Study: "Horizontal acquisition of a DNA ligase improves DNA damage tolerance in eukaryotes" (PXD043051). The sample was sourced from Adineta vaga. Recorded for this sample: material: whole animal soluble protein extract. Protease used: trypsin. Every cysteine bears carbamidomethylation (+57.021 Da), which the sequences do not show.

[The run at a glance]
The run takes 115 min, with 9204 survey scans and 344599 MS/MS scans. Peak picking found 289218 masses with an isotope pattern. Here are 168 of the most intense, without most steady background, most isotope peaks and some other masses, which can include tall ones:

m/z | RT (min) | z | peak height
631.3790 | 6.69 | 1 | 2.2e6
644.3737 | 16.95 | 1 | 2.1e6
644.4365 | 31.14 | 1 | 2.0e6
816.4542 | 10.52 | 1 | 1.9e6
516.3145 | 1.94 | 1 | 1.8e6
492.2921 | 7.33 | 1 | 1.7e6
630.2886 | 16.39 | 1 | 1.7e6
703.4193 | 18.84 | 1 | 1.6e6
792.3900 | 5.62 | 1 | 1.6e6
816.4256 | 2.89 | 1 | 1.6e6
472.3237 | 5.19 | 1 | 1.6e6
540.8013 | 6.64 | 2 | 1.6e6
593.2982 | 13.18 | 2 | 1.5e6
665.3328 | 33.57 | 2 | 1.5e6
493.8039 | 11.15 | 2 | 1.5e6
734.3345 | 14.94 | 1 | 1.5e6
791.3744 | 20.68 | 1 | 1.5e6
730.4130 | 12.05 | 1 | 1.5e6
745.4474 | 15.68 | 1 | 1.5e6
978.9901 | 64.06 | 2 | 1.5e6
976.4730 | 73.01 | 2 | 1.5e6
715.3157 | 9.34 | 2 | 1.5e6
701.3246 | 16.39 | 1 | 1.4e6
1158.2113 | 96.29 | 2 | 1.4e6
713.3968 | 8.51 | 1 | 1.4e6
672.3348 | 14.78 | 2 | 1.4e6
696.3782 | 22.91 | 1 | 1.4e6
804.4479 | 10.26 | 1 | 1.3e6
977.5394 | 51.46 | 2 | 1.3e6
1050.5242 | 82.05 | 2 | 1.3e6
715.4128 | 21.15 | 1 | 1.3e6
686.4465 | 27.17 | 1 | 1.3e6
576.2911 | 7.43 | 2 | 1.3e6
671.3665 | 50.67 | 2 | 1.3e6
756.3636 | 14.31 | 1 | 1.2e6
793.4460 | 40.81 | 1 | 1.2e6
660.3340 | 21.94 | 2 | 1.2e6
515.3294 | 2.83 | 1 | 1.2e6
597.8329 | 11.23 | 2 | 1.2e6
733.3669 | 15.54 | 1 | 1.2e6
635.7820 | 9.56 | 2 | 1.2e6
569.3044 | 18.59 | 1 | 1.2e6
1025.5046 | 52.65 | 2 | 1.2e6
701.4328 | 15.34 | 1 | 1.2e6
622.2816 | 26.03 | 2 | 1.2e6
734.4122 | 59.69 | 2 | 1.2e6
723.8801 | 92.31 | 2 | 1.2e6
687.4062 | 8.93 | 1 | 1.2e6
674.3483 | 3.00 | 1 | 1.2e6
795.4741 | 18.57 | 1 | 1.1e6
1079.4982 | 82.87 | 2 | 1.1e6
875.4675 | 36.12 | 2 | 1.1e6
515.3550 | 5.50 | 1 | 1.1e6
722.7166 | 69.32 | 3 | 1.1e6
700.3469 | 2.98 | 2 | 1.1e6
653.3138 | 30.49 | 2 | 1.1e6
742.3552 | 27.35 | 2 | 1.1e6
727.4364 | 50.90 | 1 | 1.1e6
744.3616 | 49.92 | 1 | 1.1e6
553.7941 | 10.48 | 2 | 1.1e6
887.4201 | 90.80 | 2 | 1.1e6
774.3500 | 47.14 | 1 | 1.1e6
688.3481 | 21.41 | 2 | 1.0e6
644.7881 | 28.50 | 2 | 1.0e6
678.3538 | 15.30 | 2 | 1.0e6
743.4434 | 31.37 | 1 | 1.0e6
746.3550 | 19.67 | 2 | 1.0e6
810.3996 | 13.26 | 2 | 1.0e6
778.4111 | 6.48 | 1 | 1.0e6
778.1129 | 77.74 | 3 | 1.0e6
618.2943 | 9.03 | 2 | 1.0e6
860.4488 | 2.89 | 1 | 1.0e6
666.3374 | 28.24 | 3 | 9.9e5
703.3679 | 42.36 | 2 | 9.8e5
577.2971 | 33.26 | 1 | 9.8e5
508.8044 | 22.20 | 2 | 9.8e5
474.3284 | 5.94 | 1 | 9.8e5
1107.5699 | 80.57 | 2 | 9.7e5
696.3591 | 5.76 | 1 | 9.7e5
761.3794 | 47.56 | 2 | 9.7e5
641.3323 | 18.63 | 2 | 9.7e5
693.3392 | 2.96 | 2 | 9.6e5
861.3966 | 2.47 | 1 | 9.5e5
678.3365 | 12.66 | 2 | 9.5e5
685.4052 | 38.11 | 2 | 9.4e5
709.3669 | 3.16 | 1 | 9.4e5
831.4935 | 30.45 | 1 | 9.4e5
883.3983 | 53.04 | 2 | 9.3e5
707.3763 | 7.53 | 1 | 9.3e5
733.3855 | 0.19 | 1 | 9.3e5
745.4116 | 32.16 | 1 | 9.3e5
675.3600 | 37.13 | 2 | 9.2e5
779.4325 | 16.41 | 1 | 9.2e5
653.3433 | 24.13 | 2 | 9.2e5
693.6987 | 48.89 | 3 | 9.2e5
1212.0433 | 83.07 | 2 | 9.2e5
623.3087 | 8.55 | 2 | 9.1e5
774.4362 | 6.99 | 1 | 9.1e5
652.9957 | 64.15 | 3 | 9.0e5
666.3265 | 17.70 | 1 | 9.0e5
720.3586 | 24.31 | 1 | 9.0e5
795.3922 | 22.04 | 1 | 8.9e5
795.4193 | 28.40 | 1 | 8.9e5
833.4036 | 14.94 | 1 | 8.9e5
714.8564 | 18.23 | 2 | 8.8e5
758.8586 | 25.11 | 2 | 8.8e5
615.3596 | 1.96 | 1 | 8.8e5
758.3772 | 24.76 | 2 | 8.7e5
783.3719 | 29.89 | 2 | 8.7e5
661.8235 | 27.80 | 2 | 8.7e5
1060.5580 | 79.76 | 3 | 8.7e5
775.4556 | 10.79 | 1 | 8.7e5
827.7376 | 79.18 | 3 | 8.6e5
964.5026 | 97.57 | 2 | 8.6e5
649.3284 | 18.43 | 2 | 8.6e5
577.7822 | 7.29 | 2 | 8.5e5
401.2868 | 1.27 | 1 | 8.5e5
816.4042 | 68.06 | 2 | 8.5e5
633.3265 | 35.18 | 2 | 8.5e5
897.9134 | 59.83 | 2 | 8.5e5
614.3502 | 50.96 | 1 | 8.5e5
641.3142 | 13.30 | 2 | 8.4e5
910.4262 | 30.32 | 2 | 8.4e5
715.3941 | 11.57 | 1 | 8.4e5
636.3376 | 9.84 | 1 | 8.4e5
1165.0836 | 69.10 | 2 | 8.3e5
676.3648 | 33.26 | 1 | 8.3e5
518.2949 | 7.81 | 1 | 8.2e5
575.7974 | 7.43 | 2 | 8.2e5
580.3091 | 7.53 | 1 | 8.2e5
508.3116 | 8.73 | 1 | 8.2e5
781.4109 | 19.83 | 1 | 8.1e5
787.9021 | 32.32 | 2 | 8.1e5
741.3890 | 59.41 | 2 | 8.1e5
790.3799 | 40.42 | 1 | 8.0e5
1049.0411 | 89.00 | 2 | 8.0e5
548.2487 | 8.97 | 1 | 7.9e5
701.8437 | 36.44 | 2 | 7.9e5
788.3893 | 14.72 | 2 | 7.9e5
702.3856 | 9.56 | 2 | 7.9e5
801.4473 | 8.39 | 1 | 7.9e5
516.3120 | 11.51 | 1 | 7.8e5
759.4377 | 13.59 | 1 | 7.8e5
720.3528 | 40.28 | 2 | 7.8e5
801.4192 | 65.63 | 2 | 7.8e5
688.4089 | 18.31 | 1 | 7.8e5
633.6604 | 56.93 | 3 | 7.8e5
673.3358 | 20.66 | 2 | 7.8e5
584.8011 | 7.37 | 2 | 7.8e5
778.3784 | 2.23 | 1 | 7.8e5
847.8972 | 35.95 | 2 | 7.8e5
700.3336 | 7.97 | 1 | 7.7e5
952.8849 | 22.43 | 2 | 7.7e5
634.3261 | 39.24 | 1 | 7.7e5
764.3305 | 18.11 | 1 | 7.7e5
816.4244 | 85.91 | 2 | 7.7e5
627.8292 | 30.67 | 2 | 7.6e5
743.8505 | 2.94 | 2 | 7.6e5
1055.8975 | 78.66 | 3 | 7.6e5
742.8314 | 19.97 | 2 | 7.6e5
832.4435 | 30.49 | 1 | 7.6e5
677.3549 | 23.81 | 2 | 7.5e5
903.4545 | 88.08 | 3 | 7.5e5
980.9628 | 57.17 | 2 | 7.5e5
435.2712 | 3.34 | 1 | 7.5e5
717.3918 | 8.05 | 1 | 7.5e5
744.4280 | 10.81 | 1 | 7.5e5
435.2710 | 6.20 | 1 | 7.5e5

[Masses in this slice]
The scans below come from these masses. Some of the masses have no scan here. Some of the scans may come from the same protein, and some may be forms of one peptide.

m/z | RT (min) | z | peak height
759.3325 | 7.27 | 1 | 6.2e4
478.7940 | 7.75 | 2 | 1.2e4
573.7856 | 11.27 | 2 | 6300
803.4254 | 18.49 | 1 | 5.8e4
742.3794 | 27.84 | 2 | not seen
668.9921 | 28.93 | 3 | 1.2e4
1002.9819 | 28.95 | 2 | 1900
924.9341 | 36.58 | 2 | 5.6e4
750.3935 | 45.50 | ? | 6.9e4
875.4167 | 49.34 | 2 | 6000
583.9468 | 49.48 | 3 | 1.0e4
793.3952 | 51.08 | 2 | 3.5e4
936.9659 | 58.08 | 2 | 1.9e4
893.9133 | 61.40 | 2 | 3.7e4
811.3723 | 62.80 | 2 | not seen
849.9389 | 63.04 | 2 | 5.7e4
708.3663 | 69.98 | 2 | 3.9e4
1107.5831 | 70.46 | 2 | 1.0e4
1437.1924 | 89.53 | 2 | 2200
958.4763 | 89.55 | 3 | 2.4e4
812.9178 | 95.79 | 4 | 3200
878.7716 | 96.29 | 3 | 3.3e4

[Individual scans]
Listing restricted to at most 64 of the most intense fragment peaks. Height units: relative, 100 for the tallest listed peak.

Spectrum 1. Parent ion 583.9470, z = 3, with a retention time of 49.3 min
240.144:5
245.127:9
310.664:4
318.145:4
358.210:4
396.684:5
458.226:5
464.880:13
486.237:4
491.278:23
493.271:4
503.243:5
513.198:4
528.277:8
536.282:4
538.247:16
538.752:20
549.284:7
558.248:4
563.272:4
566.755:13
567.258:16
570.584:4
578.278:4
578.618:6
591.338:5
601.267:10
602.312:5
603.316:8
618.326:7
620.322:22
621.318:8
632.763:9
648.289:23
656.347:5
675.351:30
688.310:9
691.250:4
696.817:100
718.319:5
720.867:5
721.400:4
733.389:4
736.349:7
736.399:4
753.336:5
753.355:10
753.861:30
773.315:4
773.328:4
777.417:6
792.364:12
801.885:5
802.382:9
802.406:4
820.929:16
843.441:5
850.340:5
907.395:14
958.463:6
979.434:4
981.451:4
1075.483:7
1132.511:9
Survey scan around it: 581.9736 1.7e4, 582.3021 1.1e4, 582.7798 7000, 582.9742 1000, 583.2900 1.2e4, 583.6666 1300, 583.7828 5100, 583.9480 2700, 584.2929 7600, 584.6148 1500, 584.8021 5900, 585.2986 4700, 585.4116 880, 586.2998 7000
Fragment assignments:
- y4, 491.28
- y5 +E, 620.32
- y5^2, 310.66
- y7 +GD, 792.36
- y7^2, 396.68
- y8 +D, 907.40
- y10 +PA, 1075.48
- y10^2, 538.25
- y11 +G, 1132.51
- y11^2, 566.76
- y13^2 +P(ox)F, 696.82
- y13^3, 464.88
- y14^2 +L, 753.36
- y15^2 +P, 801.89
- b2 +FP, 245.13
- b3 +L, 358.21
- b5 +P(ox)F, 618.33
- b6 +G, 675.35
- b8 +PA, 843.44
- b9 +D, 958.46
- y5-18, 602.31
- y6-17, 718.32
- y11-17^2, 558.25
- y13-17^2, 688.31
- precursor-17^3, 578.28
- internal P(ox)FG, 318.15
- internal P(ox)FGPA, 486.24
- y10^2 isotope, 538.75
- y11^2 isotope, 567.26
- precursor-17^3 isotope, 578.62
- y15^2 isotope, 802.38
Proposed sequence: FPLP(ox)FGPADGDEGMRK
How sure: weak
From: Mandelate racemase/muconate lactonizing enzyme C-terminal domain-containing protein (EDS130_LOCUS7138, A0A813W2Y5, Adineta ricciae), if the peptide is right

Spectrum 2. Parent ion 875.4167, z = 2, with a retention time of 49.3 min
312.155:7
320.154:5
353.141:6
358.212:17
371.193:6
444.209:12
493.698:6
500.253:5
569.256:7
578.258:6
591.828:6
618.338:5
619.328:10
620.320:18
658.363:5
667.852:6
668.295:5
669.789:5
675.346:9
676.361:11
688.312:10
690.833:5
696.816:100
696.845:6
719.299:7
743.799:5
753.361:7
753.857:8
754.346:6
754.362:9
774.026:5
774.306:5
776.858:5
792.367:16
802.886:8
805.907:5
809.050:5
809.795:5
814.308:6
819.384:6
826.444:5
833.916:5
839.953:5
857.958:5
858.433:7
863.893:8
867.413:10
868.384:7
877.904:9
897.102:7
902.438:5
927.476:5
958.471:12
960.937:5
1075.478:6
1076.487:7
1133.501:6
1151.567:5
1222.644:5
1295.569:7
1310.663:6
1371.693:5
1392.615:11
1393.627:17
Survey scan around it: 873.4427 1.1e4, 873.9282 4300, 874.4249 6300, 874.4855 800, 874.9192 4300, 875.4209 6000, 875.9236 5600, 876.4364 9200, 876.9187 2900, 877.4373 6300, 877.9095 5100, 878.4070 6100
Fragment assignments:
- y5, 620.32
- y7 +GD, 792.37
- y10 +PAD, 1075.48
- y13 +P(ox)FG, 1392.62
- y13^2, 696.82
- y14^2 +L, 753.36
- b3 +FPL, 358.21
- b5 +P(ox)F, 618.34
- b6 +G, 675.35
- b9 +PAD, 958.47
- y13-17^2, 688.31
- y14^2 isotope, 753.86
- y14^2 2nd isotope, 754.36
- y10 isotope, 1076.49
- y13 isotope, 1393.63
Proposed sequence: FPLP(ox)FGPADGDEGMRK
How sure: very weak
Runners-up: FPLPFGP(ox)ADGDEGMRK - very weak
Too few site-determining ions to place the modification firmly.
From: Mandelate racemase/muconate lactonizing enzyme C-terminal domain-containing protein (EDS130_LOCUS7138, A0A813W2Y5, Adineta ricciae), if the peptide is right

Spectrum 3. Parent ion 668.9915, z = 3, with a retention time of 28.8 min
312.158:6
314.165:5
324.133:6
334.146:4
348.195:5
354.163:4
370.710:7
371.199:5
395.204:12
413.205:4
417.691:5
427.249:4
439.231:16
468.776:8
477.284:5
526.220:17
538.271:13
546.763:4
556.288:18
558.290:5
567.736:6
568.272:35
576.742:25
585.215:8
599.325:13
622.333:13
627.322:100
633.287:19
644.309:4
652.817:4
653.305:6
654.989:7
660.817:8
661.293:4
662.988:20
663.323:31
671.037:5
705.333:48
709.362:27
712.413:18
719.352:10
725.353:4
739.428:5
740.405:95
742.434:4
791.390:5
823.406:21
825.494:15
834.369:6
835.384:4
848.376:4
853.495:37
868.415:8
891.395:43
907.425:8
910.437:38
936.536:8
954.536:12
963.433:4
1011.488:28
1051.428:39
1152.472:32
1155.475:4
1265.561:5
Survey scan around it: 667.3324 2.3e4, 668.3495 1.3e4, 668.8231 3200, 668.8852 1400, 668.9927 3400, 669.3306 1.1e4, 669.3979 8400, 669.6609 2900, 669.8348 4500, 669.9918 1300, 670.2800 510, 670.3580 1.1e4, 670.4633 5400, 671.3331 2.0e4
Fragment assignments:
- y3 +YTR, 439.23
- y4 +E, 568.27
- y5 +H, 705.33
- y6 +E, 834.37
- y6^2, 417.69
- y7 +G, 891.40
- y8 +C, 1051.43
- y8^2, 526.22
- y9 +T, 1152.47
- y9^2, 576.74
- y10 +L, 1265.56
- y10^2, 633.29
- y12^2 +AL, 725.35
- b5, 556.29
- b6 +A, 627.32
- b6^2, 314.17
- b7 +L, 740.41
- b7^2, 370.71
- b8 +L, 853.50
- b8^2, 427.25
- b9 +T, 954.54
- b13^2, 719.35
- y9-18^2, 567.74
- b5-18, 538.27
- b9-18, 936.54
- b9-18^2, 468.78
- b16-17^2, 907.43
- a6, 599.33
- a7, 712.41
- a8, 825.49
- precursor-18^3, 662.99
- precursor-17^3, 663.32
- internal GEH, 324.13
Proposed sequence: RNPSTALLTCGEHEYTR
How sure: very strong
From: Mandelate racemase/muconate lactonizing enzyme C-terminal domain-containing protein (EDS130_LOCUS7138, A0A813W2Y5, Adineta ricciae)

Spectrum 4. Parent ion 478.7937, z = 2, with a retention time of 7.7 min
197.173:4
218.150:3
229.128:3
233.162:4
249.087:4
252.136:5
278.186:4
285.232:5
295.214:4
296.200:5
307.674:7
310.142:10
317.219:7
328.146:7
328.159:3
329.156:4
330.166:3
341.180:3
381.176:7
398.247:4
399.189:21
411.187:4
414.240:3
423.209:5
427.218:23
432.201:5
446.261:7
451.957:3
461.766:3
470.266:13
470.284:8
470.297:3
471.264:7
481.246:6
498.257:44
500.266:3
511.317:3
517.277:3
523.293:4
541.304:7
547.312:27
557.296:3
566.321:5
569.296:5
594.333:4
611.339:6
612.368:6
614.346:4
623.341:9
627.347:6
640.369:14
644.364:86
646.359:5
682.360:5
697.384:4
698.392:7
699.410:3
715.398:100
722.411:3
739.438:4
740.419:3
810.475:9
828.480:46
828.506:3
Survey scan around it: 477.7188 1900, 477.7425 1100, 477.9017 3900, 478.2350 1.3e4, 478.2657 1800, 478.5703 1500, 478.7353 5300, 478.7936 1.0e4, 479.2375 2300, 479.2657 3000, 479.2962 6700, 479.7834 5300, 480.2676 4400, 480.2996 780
Fragment assignments:
- y2 +AK, 218.15
- y3 +V, 317.22
- y4 +E, 446.26
- y5 +T, 547.31
- y6 +P, 644.36
- y7 +A, 715.40
- y8 +I, 828.48
- b5, 511.32
- b6 +E, 640.37
- b7 +V, 739.44
- b8 +A, 810.48
- y6-17, 627.35
- y7-18, 697.38
- b3-18, 295.21
- b3-17, 296.20
- b6-17, 623.34
- b7-17, 722.41
- a3, 285.23
- a6, 612.37
- precursor-17^2, 470.28
- internal TEV, 330.17
- internal APTE, 399.19
- internal PTEV, 427.22
- internal PTEVA, 498.26
Proposed sequence: KIAPTEVAK
How sure: very strong
From: arginine--tRNA ligase (BJG266_LOCUS535, A0A813MLE7, Adineta steineri)

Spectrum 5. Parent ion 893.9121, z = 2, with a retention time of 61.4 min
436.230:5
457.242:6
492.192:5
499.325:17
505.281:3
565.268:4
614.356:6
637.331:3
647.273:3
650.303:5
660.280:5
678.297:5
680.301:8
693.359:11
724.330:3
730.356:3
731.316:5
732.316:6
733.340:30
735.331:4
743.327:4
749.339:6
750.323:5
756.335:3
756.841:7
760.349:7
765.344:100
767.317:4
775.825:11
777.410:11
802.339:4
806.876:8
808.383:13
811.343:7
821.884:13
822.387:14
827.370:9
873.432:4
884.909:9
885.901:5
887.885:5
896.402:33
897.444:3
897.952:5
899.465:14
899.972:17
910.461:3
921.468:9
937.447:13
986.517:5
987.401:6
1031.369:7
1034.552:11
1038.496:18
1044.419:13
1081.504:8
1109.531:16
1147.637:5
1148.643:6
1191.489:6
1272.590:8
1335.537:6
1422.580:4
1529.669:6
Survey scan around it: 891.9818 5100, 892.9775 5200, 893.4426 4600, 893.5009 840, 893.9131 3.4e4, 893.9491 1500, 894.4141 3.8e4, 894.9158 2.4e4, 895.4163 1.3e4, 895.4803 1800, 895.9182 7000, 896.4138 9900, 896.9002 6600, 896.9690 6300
Fragment assignments:
- y5, 499.33
- y6 +D, 614.36
- y7 +Y, 777.41
- y8 +C, 937.45
- y9 +T, 1038.50
- y10 +A, 1109.53
- y11 +Y, 1272.59
- y13 +PC, 1529.67
- y13^2, 765.34
- y14^2 +L, 821.88
- b6, 678.30
- b7 +A, 749.34
- y13-18^2, 756.34
- y13-17^2, 756.84
- b6-18, 660.28
- b7-18, 731.32
- a6, 650.30
- precursor-18^2, 884.91
- internal PCYA, 492.19
- y14^2 isotope, 822.39
Proposed sequence: GSLPCYATCYDPLAAK
How sure: very strong
From: Mandelate racemase/muconate lactonizing enzyme C-terminal domain-containing protein (EDS130_LOCUS7138, A0A813W2Y5, Adineta ricciae)

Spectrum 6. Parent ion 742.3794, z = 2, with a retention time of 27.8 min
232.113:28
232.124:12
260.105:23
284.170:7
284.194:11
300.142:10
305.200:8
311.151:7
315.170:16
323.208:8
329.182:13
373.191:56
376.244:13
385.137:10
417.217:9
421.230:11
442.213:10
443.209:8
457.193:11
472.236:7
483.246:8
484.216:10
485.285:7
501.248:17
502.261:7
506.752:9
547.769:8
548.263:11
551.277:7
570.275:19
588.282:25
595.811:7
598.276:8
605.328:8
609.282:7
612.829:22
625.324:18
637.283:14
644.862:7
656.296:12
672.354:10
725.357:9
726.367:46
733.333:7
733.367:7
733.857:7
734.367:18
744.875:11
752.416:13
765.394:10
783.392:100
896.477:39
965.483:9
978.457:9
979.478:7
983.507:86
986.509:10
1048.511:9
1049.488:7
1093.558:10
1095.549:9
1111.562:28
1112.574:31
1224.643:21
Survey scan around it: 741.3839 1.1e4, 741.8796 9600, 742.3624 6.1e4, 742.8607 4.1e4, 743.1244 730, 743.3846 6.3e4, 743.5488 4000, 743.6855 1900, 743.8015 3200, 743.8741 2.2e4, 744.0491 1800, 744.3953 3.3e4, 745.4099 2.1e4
Fragment assignments:
- y2 +HK, 284.17
- y3 +H, 421.23
- y5 +GF, 625.32
- y6 +T, 726.37
- y7 +G, 783.39
- y8 +I, 896.48
- y9 +S, 983.51
- y10 +Q, 1111.56
- y11 +L, 1224.64
- y11^2, 612.83
- b2 +CV, 260.11
- b3 +L, 373.19
- b4 +Q, 501.25
- b5 +S, 588.28
- y4-17, 551.28
- y9-18, 965.48
- y10-18, 1093.56
- y10-17^2, 547.77
- b4-18, 483.25
- b4-17, 484.22
- b5-18, 570.28
- a2, 232.11
- precursor-18^2, 733.37
- precursor-17^2, 733.86
- internal LQS, 329.18
- y10 isotope, 1112.57
Proposed sequence: CVLQSIGTGFHHK
How sure: very strong
From: CCR4-NOT transcription complex subunit 10 (EDS130_LOCUS8069, A0A815KI17, Adineta ricciae)

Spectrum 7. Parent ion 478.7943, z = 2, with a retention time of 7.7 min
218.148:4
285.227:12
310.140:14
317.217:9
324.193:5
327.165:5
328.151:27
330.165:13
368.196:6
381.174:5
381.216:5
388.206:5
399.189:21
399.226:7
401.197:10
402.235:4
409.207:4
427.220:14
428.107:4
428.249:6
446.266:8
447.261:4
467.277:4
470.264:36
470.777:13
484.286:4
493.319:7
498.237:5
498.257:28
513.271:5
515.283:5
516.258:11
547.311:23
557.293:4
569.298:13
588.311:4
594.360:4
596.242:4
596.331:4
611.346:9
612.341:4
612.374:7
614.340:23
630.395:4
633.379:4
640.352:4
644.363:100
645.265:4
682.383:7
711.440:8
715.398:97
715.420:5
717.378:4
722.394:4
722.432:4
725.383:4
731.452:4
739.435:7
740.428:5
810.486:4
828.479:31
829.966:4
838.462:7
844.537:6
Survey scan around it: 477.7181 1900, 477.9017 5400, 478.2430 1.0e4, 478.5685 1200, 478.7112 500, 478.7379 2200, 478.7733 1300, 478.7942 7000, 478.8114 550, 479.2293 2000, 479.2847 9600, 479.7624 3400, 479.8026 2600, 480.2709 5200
Same precursor as scan 4 and at about the same time. Recurring here: that scan's b8, y2, y3, y4, y5, y6, y7 and y8.
Fragment assignments:
- y2 +AK, 218.15
- y3 +V, 317.22
- y4 +E, 446.27
- y5 +T, 547.31
- y6 +P, 644.36
- y7 +A, 715.40
- y8 +I, 828.48
- b7, 739.44
- b8 +A, 810.49
- y4-18, 428.25
- b5-18, 493.32
- a3, 285.23
- a7, 711.44
- internal PTE-18, 310.14
- internal PTE, 328.15
- internal TEV, 330.17
- internal APTE, 399.19
- internal PTEV, 427.22
- internal PTEVA, 498.26
Proposed sequence: KIAPTEVAK
How sure: very strong
From: arginine--tRNA ligase (BJG266_LOCUS535, A0A813MLE7, Adineta steineri)

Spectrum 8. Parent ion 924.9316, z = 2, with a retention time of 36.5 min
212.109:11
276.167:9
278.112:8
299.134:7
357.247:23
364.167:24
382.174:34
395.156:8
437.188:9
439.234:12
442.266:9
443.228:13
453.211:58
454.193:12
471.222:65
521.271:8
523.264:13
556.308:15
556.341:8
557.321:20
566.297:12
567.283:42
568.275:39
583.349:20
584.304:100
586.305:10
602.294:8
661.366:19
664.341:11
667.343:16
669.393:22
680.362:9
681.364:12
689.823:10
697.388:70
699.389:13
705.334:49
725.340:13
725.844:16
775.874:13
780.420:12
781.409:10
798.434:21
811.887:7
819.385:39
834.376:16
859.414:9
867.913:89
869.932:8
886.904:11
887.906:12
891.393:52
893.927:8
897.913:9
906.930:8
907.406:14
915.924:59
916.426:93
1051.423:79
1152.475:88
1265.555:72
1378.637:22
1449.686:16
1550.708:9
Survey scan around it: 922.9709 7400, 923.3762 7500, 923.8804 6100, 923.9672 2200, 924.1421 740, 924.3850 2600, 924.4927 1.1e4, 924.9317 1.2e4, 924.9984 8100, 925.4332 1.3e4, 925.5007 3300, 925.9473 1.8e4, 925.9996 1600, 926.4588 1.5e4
Against scan 3, this peptide measures about 156.10 Da lighter. Shared peaks include that scan's y4, y5, y6, y7, y8, y9, y10 and y12^2. Shifted by that mass: that scan's b6 to 471.22 (b5 here), b7 to 584.30 (b6 here), b8 to 697.39 (b7 here), b9 to 798.43 (b8 here).
Fragment assignments:
- y2 +TR, 276.17
- y3 +Y, 439.23
- y4 +E, 568.28
- y5 +H, 705.33
- y6 +E, 834.38
- y7 +G, 891.39
- y8 +C, 1051.42
- y9 +T, 1152.48
- y10 +L, 1265.56
- y11 +L, 1378.64
- y11^2, 689.82
- y12 +A, 1449.69
- y12^2, 725.34
- y13 +T, 1550.71
- y13^2, 775.87
- y14^2 +S, 819.39
- y15^2 +P, 867.91
- b3 +NPS, 299.13
- b5 +TA, 471.22
- b6 +L, 584.30
- b7 +L, 697.39
- b8 +T, 798.43
- b4-18, 382.17
- b5-18, 453.21
- b5-17, 454.19
- b6-18, 566.30
- b6-17, 567.28
- b7-17, 680.36
- b8-18, 780.42
- b8-17, 781.41
- a5, 443.23
- a6, 556.31
- a7, 669.39
- precursor-18^2, 915.92
- precursor-17^2, 916.43
- internal PSTALL, 583.35
- y12^2 isotope, 725.84
Proposed sequence: NPSTALLTCGEHEYTR
How sure: very strong
From: Mandelate racemase/muconate lactonizing enzyme C-terminal domain-containing protein (EDS130_LOCUS7138, A0A813W2Y5, Adineta ricciae)

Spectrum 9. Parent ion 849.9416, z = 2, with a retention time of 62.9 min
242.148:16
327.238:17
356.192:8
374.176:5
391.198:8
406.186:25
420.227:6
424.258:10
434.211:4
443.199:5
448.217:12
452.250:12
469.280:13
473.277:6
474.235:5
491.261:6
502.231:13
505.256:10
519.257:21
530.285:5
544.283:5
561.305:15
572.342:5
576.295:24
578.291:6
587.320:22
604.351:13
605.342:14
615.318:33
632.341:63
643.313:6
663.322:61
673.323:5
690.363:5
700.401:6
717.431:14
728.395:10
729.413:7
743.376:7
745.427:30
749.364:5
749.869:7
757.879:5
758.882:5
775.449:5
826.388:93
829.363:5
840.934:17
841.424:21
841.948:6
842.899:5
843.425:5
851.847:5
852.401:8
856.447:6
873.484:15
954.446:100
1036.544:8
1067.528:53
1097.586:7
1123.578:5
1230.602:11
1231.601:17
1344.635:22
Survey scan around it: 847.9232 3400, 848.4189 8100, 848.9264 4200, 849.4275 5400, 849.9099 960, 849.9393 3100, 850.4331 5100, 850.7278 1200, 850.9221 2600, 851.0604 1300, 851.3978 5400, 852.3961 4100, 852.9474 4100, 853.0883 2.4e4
Fragment assignments:
- y3 +CAR, 406.19
- y4 +V, 505.26
- y5 +A, 576.30
- y6 +S, 663.32
- y7 +Y, 826.39
- y8 +Q, 954.45
- y9 +I, 1067.53
- y10 +Y, 1230.60
- y11 +N, 1344.64
- y13^2 +GL, 757.88
- b3 +IAG, 242.15
- b5 +LN, 469.28
- b6 +Y, 632.34
- b7 +I, 745.43
- b8 +Q, 873.48
- b9 +Y, 1036.54
- b10 +S, 1123.58
- y13-17^2, 749.36
- b5-17, 452.25
- b6-17, 615.32
- b7-17, 728.40
- b8-17, 856.45
- a7, 717.43
- precursor-18^2, 840.93
- precursor-17^2, 841.42
- internal AGLN, 356.19
- internal LNY, 391.20
- internal GLNY, 448.22
- internal NYIQ, 519.26
- y13-17^2 isotope, 749.87
- y10 isotope, 1231.60
Proposed sequence: IAGLNYIQYSAVCAR
How sure: very strong
From: Sodium channel protein (IZO911_LOCUS24736, A0A814RC86, Adineta steineri)

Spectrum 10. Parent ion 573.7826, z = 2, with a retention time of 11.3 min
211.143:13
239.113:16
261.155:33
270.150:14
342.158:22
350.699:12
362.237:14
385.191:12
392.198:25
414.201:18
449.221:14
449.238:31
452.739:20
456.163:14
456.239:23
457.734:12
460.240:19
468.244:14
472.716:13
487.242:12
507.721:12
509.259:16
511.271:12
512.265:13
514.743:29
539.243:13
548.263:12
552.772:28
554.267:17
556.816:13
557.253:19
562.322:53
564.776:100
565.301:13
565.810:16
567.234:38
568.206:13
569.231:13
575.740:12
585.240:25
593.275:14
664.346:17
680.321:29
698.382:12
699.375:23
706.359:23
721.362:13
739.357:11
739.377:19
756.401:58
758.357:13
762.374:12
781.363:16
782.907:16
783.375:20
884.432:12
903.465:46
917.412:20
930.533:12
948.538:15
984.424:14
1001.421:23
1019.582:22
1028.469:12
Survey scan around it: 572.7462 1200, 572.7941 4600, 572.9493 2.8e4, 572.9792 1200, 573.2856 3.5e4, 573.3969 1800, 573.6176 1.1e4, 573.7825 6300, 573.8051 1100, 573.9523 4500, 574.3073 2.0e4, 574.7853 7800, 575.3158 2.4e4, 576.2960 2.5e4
Fragment assignments:
- y2 +NK, 261.16
- y4 +TS, 449.24
- y5 +L, 562.32
- y6 +H, 699.38
- y7 +G, 756.40
- y8 +F, 903.47
- y9^2 +N, 509.26
- b5, 585.24
- y7-17, 739.38
- b5-18, 567.23
- b5-17, 568.21
- b6-18, 680.32
- b7-18, 781.36
- precursor-18^2, 564.78
- internal FGH, 342.16
Proposed sequence: ENFGHLTSNK
How sure: very strong
From: CCR4-NOT transcription complex subunit 10 (EDS130_LOCUS8069, A0A815KI17, Adineta ricciae)

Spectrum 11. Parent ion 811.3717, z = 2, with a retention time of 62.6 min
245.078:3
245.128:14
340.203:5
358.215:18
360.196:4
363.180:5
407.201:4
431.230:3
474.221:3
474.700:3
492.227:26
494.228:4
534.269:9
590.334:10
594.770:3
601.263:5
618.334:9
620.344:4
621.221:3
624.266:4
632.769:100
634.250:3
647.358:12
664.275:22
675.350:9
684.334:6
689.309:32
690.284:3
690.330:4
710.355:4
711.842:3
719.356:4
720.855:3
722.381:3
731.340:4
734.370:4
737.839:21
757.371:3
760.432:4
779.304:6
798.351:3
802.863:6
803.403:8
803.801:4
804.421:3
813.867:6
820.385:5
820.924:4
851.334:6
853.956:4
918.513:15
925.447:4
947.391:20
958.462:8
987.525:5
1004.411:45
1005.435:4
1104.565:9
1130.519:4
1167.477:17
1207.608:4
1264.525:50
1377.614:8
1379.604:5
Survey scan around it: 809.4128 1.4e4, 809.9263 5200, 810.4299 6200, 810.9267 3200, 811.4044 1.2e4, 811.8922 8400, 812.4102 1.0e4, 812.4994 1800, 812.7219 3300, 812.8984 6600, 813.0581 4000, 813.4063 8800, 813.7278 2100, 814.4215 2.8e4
Fragment assignments:
- y3 +GMR, 363.18
- y4 +E, 492.23
- y6 +GD, 664.28
- y7 +D, 779.30
- y9 +PA, 947.39
- y10 +G, 1004.41
- y12 +P(ox)F, 1264.53
- y12^2, 632.77
- y13 +L, 1377.61
- y13^2, 689.31
- y14^2 +P, 737.84
- b2 +FP, 245.13
- b3 +L, 358.22
- b5 +P(ox)F, 618.33
- b6 +G, 675.35
- b9 +PAD, 958.46
- b11 +GD, 1130.52
- y4-18, 474.22
- y12-17^2, 624.27
- b3-18, 340.20
- a5, 590.33
- a6, 647.36
- precursor-17^2, 802.86
- internal DE, 245.08
- internal LP(ox)FG, 431.23
- internal P(ox)FGPAD, 601.26
Proposed sequence: FPLP(ox)FGPADGDEGMR
How sure: very weak
From: Mandelate racemase/muconate lactonizing enzyme C-terminal domain-containing protein (EDS130_LOCUS7138, A0A813W2Y5, Adineta ricciae), if the peptide is right

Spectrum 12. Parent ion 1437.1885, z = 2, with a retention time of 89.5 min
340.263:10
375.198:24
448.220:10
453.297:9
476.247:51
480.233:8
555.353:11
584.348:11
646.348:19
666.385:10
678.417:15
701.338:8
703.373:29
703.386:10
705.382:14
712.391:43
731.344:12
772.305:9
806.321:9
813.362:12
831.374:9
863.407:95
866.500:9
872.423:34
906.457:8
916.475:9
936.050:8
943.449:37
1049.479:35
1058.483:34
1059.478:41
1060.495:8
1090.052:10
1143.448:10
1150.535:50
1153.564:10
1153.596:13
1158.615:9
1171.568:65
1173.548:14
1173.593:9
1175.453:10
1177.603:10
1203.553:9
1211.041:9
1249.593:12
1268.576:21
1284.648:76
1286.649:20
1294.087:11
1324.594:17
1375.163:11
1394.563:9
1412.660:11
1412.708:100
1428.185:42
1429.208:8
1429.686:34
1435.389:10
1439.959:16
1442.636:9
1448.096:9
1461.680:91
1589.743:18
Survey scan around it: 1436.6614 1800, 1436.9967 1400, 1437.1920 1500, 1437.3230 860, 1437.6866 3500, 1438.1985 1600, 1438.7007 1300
Fragment assignments:
- y3 +EAR, 375.20
- y4 +T, 476.25
- y6 +GI, 646.35
- y7 +G, 703.37
- y8 +C, 863.41
- y9 +W, 1049.48
- y10 +T, 1150.54
- y11 +V, 1249.59
- y13 +PD, 1461.68
- y13^2, 731.34
- y14 +Q, 1589.74
- b3 +LLL, 340.26
- b6 +DQE, 712.39
- b7 +C, 872.42
- b8 +A, 943.45
- b9 +D, 1058.48
- b10 +L, 1171.57
- b11 +L, 1284.65
- b12 +Q, 1412.71
- b10-18, 1153.56
- precursor-18^2, 1428.19
- b9 isotope, 1059.48
Proposed sequence: LLLDQECADLLQPDVTWCGGITEAR
How sure: very strong
From: Mandelate racemase/muconate lactonizing enzyme C-terminal domain-containing protein (EDS130_LOCUS7138, A0A813W2Y5, Adineta ricciae)

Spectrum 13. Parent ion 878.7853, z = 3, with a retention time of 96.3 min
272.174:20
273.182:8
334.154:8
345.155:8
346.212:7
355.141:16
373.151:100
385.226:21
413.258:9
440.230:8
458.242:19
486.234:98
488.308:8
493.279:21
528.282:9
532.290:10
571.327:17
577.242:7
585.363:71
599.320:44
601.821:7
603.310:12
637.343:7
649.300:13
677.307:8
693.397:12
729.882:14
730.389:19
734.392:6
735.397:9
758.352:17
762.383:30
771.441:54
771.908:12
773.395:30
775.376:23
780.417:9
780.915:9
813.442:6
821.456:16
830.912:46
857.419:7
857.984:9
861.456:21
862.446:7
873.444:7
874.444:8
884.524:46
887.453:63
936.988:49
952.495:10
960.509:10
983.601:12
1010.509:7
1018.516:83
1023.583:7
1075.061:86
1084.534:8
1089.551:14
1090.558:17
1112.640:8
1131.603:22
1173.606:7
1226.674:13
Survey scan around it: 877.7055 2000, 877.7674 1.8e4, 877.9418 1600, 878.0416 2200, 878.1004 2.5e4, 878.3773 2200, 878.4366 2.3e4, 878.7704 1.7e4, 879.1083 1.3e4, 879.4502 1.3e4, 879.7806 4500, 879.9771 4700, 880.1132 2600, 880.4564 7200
Fragment assignments: nothing assigned
Proposed sequence: no peptide assigned

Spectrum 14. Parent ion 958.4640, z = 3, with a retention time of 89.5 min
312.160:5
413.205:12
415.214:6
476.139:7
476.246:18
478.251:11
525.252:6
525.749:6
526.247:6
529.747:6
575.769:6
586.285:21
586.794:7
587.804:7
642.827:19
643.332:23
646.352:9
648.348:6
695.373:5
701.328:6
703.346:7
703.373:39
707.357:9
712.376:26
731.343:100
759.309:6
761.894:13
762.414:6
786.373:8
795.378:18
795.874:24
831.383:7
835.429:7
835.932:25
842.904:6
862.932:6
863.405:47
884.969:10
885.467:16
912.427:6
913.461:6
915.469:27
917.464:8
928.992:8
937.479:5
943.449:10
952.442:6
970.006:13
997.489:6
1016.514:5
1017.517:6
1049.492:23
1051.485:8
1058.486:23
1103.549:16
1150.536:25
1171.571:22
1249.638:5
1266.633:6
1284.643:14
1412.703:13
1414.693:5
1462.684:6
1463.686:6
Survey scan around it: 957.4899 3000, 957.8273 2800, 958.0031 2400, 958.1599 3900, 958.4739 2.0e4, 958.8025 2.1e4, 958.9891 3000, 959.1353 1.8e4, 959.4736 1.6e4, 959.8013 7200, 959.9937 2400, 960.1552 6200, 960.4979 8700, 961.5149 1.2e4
Same neutral mass as scan 12, at another charge and at about the same time. Recurring here: that scan's b12, y4, y6, y7, y8, y9, y10 and y13^2.
Fragment assignments:
- y4, 476.25
- y6 +GI, 646.35
- y7 +G, 703.37
- y8 +C, 863.41
- y9 +W, 1049.49
- y9^2, 525.25
- y10 +T, 1150.54
- y10^2, 575.77
- y13^2 +PDV, 731.34
- y14^2 +Q, 795.38
- b6, 712.38
- b8 +CA, 943.45
- b9 +D, 1058.49
- b10 +L, 1171.57
- b11 +L, 1284.64
- b12 +Q, 1412.70
- y14-18^2, 786.37
- y15-18^2, 842.90
- b6-17, 695.37
- b11-18, 1266.63
- internal PDVT, 413.21
- internal PDVTWC, 759.31
- y9^2 isotope, 525.75
- y9^2 2nd isotope, 526.25
- y14^2 isotope, 795.87
Proposed sequence: LLLDQECADLLQPDVTWCGGITEAR
How sure: very strong
From: Mandelate racemase/muconate lactonizing enzyme C-terminal domain-containing protein (EDS130_LOCUS7138, A0A813W2Y5, Adineta ricciae)

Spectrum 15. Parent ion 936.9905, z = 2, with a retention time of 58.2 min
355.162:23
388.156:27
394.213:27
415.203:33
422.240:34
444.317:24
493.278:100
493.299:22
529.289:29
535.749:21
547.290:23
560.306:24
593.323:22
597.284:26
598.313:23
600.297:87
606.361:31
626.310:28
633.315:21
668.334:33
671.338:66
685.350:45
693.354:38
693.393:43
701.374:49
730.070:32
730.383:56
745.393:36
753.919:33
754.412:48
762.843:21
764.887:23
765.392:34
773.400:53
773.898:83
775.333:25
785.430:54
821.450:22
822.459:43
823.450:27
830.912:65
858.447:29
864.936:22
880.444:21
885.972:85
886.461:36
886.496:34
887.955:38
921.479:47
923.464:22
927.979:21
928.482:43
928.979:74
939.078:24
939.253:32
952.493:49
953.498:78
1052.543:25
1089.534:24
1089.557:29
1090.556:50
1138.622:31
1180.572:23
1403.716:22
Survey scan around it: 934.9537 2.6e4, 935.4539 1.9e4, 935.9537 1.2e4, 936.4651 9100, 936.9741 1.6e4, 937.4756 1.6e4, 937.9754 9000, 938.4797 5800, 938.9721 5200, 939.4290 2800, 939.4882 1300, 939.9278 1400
Fragment assignments:
- y5, 493.28
- y6 +I, 606.36
- y7 +S, 693.39
- y8 +Q, 821.45
- y9 +M, 952.49
- y10 +H, 1089.56
- y13^2 +QAL, 701.37
- y15^2 +SG, 773.40
- y16^2 +D, 830.91
- b6, 600.30
- b7 +A, 671.34
- b9 +LH, 921.48
- b11 +MQ, 1180.57
- y15-17^2, 764.89
- precursor-18^2, 927.98
- precursor-17^2, 928.48
- y15-17^2 isotope, 765.39
- y15^2 isotope, 773.90
- precursor-17^2 isotope, 928.98
Proposed sequence: VIDSGQALHMQSIFAGAK
How sure: very strong
From: arginine--tRNA ligase (BJG266_LOCUS535, A0A813MLE7, Adineta steineri)

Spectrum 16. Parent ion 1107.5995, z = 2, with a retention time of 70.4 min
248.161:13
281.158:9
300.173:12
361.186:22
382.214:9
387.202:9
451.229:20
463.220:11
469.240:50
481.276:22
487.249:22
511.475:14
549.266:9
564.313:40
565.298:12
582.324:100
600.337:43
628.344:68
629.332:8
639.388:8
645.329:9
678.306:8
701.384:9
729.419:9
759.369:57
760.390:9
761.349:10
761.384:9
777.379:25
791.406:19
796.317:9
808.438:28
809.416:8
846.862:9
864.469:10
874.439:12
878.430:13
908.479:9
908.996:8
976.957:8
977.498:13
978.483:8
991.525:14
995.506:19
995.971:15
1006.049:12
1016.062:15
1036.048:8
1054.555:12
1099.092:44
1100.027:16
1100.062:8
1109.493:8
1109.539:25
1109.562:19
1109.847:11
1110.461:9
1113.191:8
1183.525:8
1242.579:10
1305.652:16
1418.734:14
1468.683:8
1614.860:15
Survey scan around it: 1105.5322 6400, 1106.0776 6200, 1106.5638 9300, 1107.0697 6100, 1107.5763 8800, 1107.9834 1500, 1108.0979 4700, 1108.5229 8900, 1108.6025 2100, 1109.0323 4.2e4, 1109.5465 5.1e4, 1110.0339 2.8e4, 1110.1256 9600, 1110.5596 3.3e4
Fragment assignments: nothing assigned
Proposed sequence: none found

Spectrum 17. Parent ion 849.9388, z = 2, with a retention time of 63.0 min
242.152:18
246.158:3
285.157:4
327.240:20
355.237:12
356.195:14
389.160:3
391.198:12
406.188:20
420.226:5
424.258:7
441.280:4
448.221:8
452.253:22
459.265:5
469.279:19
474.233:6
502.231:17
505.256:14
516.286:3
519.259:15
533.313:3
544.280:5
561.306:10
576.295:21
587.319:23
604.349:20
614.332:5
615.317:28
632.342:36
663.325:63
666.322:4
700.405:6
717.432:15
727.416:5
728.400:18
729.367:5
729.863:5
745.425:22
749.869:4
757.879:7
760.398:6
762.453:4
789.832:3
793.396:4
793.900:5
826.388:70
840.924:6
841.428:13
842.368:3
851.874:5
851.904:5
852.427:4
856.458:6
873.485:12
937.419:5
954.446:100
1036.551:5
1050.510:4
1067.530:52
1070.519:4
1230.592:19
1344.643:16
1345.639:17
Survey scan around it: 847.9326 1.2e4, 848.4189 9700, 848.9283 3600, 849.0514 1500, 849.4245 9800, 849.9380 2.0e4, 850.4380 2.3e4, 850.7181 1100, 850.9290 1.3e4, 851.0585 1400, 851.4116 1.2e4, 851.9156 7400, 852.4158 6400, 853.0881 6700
Same precursor as scan 9 and at about the same time. Shared peaks include that scan's y5, y6, y7, y8, y9, y10, y11 and y13^2.
Fragment assignments:
- y2 +AR, 246.16
- y3 +C, 406.19
- y4 +V, 505.26
- y5 +A, 576.30
- y6 +S, 663.33
- y7 +Y, 826.39
- y8 +Q, 954.45
- y9 +I, 1067.53
- y10 +Y, 1230.59
- y11 +N, 1344.64
- y12^2 +L, 729.37
- y13^2 +G, 757.88
- y14^2 +A, 793.40
- b3 +IAG, 242.15
- b4 +L, 355.24
- b5 +N, 469.28
- b6 +Y, 632.34
- b7 +I, 745.43
- b8 +Q, 873.49
- b9 +Y, 1036.55
- y3-17, 389.16
- y8-17, 937.42
- y9-17, 1050.51
- b5-17, 452.25
- b6-18, 614.33
- b6-17, 615.32
- b7-18, 727.42
- b7-17, 728.40
- b8-17, 856.46
- a4, 327.24
- a5, 441.28
- a6, 604.35
- a7, 717.43
- precursor-18^2, 840.92
- precursor-17^2, 841.43
- internal GLN, 285.16
- internal AGLN, 356.20
- internal LNY, 391.20
- internal GLNY, 448.22
- internal NYIQ, 519.26
- y12^2 isotope, 729.86
- y14^2 isotope, 793.90
- y11 isotope, 1345.64
Proposed sequence: IAGLNYIQYSAVCAR
How sure: very strong
From: Sodium channel protein (IZO911_LOCUS24736, A0A814RC86, Adineta steineri)

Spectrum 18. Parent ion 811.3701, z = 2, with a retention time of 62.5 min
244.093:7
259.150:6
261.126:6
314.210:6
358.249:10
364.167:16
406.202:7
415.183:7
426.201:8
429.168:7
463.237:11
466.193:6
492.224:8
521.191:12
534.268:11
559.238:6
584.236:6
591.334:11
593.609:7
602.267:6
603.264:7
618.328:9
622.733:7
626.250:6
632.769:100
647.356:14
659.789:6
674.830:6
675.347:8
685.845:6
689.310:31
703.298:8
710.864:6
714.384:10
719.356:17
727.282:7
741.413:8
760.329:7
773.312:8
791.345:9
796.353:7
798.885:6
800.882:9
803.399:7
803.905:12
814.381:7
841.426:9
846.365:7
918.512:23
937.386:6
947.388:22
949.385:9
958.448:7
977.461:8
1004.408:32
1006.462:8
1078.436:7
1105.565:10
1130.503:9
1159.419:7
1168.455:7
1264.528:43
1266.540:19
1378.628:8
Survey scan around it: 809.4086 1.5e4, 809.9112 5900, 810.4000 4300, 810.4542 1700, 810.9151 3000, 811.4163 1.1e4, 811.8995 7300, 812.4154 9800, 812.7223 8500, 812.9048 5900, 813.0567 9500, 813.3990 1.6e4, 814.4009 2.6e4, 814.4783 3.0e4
Fragment assignments:
- y4, 492.22
- y9, 947.39
- y10 +G, 1004.41
- y12 +P(ox)F, 1264.53
- y12^2, 632.77
- y13^2 +L, 689.31
- b5, 618.33
- b6 +G, 675.35
- b11, 1130.50
- a6, 647.36
- internal ADG, 244.09
Proposed sequence: FPLP(ox)FGPADGDEGMR
How sure: weak
From: Mandelate racemase/muconate lactonizing enzyme C-terminal domain-containing protein (EDS130_LOCUS7138, A0A813W2Y5, Adineta ricciae), if the peptide is right

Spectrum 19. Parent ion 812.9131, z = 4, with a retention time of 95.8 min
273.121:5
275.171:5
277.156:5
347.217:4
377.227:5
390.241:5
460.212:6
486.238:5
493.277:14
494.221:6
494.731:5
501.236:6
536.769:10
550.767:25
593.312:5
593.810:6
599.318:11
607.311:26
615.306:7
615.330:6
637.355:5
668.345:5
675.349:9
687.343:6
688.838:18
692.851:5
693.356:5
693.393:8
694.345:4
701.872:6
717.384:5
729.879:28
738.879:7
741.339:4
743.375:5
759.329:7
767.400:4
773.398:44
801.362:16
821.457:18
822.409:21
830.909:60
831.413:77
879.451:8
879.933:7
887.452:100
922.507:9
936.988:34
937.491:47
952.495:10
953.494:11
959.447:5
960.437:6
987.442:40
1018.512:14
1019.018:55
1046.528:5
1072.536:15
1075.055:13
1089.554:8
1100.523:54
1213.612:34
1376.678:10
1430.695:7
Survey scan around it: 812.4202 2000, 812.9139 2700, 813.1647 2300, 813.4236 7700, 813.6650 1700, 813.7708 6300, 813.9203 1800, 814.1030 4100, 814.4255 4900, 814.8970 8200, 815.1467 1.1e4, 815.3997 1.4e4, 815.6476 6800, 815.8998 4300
Fragment assignments:
- y3 +GAK, 275.17
- y5 +FA, 493.28
- y7 +SI, 693.39
- y8 +Q, 821.46
- y9 +M, 952.50
- y10 +H, 1089.55
- y14^2, 729.88
- y15^2 +S, 773.40
- y16^2 +D, 830.91
- y17^2 +I, 887.45
- y18^2 +V, 936.99
- y19^2 +Y, 1018.51
- y20^2 +I, 1075.06
- b8^2, 501.24
- b9 +V, 1100.52
- b9^2, 550.77
- b10 +I, 1213.61
- b10^2, 607.31
- b11 +Y, 1376.68
- b11^2, 688.84
- y10-17, 1072.54
- y10-17^2, 536.77
- y11-17^2, 593.31
- y13-17^2, 692.85
- y16-17^2, 822.41
- internal SGQ, 273.12
- internal IY, 277.16
- y11-17^2 isotope, 593.81
- y13-17^2 isotope, 693.36
- y16^2 isotope, 831.41
- y18^2 isotope, 937.49
- y9 isotope, 953.49
Proposed sequence: LQ(deam)EEKADWVIYVIDSGQALHMQSIFAGAK
How sure: weak
Runners-up: LQ(deam)EEKADWIVYVIDSGQALHMQSIFAGAK - very weak
These differ by one swap of neighbours.

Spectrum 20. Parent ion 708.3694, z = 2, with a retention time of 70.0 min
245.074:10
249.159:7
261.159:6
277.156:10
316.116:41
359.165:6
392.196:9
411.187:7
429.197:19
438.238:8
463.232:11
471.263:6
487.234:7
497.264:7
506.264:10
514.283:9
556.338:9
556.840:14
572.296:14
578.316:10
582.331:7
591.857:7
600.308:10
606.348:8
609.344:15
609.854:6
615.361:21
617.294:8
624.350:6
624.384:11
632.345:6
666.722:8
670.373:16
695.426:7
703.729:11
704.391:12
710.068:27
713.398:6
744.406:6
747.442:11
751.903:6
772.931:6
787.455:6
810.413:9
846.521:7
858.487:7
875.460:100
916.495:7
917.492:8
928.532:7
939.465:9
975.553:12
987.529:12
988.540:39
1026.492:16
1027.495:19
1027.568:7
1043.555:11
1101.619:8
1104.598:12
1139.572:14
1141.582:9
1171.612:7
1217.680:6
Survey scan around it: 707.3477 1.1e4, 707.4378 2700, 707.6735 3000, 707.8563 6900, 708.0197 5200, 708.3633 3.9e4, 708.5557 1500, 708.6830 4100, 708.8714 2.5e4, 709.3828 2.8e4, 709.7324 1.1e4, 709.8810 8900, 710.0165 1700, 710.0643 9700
Fragment assignments:
- y2 +NK, 261.16
- y3 +M, 392.20
- y4 +A, 463.23
- y7 +SFL, 810.41
- y8 +E, 939.47
- y9 +S, 1026.49
- y10 +L, 1139.57
- b2 +LY, 277.16
- a2, 249.16
- y9 isotope, 1027.50
Proposed sequence: LYLSESFLAMNK
How sure: strong
From: CCR4-NOT transcription complex subunit 10 (EDS130_LOCUS8069, A0A815KI17, Adineta ricciae)
Probably mixed in: LMQDALEPFVPR (2+, m/z 708.37): y5 615.36, y6 744.41, y9 1043.56, y10 1171.61

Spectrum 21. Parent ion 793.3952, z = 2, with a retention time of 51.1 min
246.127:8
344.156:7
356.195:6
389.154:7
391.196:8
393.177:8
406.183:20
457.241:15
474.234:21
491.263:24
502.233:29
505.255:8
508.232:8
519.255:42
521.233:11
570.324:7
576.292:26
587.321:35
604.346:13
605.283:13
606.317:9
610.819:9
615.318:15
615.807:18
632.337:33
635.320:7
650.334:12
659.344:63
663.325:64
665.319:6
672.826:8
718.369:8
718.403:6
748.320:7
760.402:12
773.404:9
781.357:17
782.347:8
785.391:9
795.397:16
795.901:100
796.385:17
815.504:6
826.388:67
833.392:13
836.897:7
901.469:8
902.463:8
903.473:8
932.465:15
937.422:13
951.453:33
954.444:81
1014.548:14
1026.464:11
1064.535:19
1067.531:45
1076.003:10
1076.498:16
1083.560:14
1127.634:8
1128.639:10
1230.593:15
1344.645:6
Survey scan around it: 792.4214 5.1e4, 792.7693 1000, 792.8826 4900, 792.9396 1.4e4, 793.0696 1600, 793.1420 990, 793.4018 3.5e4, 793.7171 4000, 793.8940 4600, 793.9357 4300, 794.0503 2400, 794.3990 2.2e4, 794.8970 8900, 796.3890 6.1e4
Against scan 17, the neutral mass is about 113.09 Da lighter. Recurring here: that scan's y4, y5, y6, y7, y8, y9, y10 and y11. Moved by the same mass, divided by the ion's charge: scan 17's b5 to 356.20 (b4 here), b6 to 519.26 (b5 here), b7 to 632.34 (b6 here), b8 to 760.40 (b7 here), y12^2 to 672.83 (y11^2 here).
Fragment assignments:
- y3 +CAR, 406.18
- y4 +V, 505.26
- y5 +A, 576.29
- y6 +S, 663.33
- y7 +Y, 826.39
- y8 +Q, 954.44
- y9 +I, 1067.53
- y10 +Y, 1230.59
- y10^2, 615.81
- y11 +N, 1344.65
- y11^2, 672.83
- b4, 356.20
- b5 +Y, 519.26
- b6 +I, 632.34
- b7 +Q, 760.40
- y3-17, 389.15
- y8-17, 937.42
- b5-17, 502.23
- b6-17, 615.32
- a5, 491.26
- a6, 604.35
- internal LNY, 391.20
Proposed sequence: AGLNYIQYSAVCAR
How sure: very strong
From: Sodium channel protein (IZO911_LOCUS24736, A0A814RC86, Adineta steineri)

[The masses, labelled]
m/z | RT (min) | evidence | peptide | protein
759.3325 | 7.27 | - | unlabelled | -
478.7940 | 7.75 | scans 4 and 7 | KIAPTEVAK | arginine--tRNA ligase (A0A813MLE7)
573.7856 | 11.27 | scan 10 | ENFGHLTSNK | CCR4-NOT transcription complex subunit 10 (A0A815KI17)
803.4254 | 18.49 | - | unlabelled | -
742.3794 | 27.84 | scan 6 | CVLQSIGTGFHHK | CCR4-NOT transcription complex subunit 10 (A0A815KI17)
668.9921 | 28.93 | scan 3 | RNPSTALLTCGEHEYTR | Mandelate racemase/muconate lactonizing enzyme C-terminal domain-containing protein (A0A813W2Y5)
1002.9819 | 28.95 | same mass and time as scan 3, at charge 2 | RNPSTALLTCGEHEYTR | Mandelate racemase/muconate lactonizing enzyme C-terminal domain-containing protein (A0A813W2Y5)
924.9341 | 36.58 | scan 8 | NPSTALLTCGEHEYTR | Mandelate racemase/muconate lactonizing enzyme C-terminal domain-containing protein (A0A813W2Y5)
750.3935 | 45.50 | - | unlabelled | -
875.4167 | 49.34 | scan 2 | FPLP(ox)FGPADGDEGMRK (only a guess) | Mandelate racemase/muconate lactonizing enzyme C-terminal domain-containing protein (A0A813W2Y5), if the peptide is right
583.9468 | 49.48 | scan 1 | FPLP(ox)FGPADGDEGMRK (uncertain) | Mandelate racemase/muconate lactonizing enzyme C-terminal domain-containing protein (A0A813W2Y5), if the peptide is right
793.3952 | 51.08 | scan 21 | AGLNYIQYSAVCAR | Sodium channel protein (A0A814RC86)
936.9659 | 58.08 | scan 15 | VIDSGQALHMQSIFAGAK | arginine--tRNA ligase (A0A813MLE7)
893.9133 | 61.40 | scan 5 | GSLPCYATCYDPLAAK | Mandelate racemase/muconate lactonizing enzyme C-terminal domain-containing protein (A0A813W2Y5)
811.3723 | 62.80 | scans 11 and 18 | FPLP(ox)FGPADGDEGMR (only a guess) | Mandelate racemase/muconate lactonizing enzyme C-terminal domain-containing protein (A0A813W2Y5), if the peptide is right
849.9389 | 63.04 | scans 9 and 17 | IAGLNYIQYSAVCAR | Sodium channel protein (A0A814RC86)
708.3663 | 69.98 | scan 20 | LYLSESFLAMNK | CCR4-NOT transcription complex subunit 10 (A0A815KI17)
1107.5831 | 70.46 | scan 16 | unlabelled | -
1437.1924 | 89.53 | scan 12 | LLLDQECADLLQPDVTWCGGITEAR | Mandelate racemase/muconate lactonizing enzyme C-terminal domain-containing protein (A0A813W2Y5)
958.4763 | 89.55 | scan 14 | LLLDQECADLLQPDVTWCGGITEAR | Mandelate racemase/muconate lactonizing enzyme C-terminal domain-containing protein (A0A813W2Y5)
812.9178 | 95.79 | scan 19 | LQ(deam)EEKADWVIYVIDSGQALHMQSIFAGAK (only a guess) | -
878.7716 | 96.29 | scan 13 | unlabelled | -

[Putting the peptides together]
- Scans 3, 5, 8, 12 and 14: 4 peptides of Mandelate racemase/muconate lactonizing enzyme C-terminal domain-containing protein (EDS130_LOCUS7138, A0A813W2Y5, Adineta ricciae). These scans cover residues 180-195, 283-299 and 304-328 of its 424 residues. Scans 1, 2, 11 and 18 may belong here too.
- Scans 4, 7 and 15: 2 peptides of arginine--tRNA ligase (BJG266_LOCUS535, A0A813MLE7, Adineta steineri). These scans cover residues 188-196 and 476-493 of its 729 residues.
- Scans 6, 10 and 20: 3 peptides of CCR4-NOT transcription complex subunit 10 (EDS130_LOCUS8069, A0A815KI17, Adineta ricciae). These scans cover residues 396-408, 523-534 and 657-666 of its 683 residues.
- Scans 9, 17 and 21: 2 peptides of Sodium channel protein (IZO911_LOCUS24736, A0A814RC86, Adineta steineri). These scans cover residues 6-20 of its 1172 residues.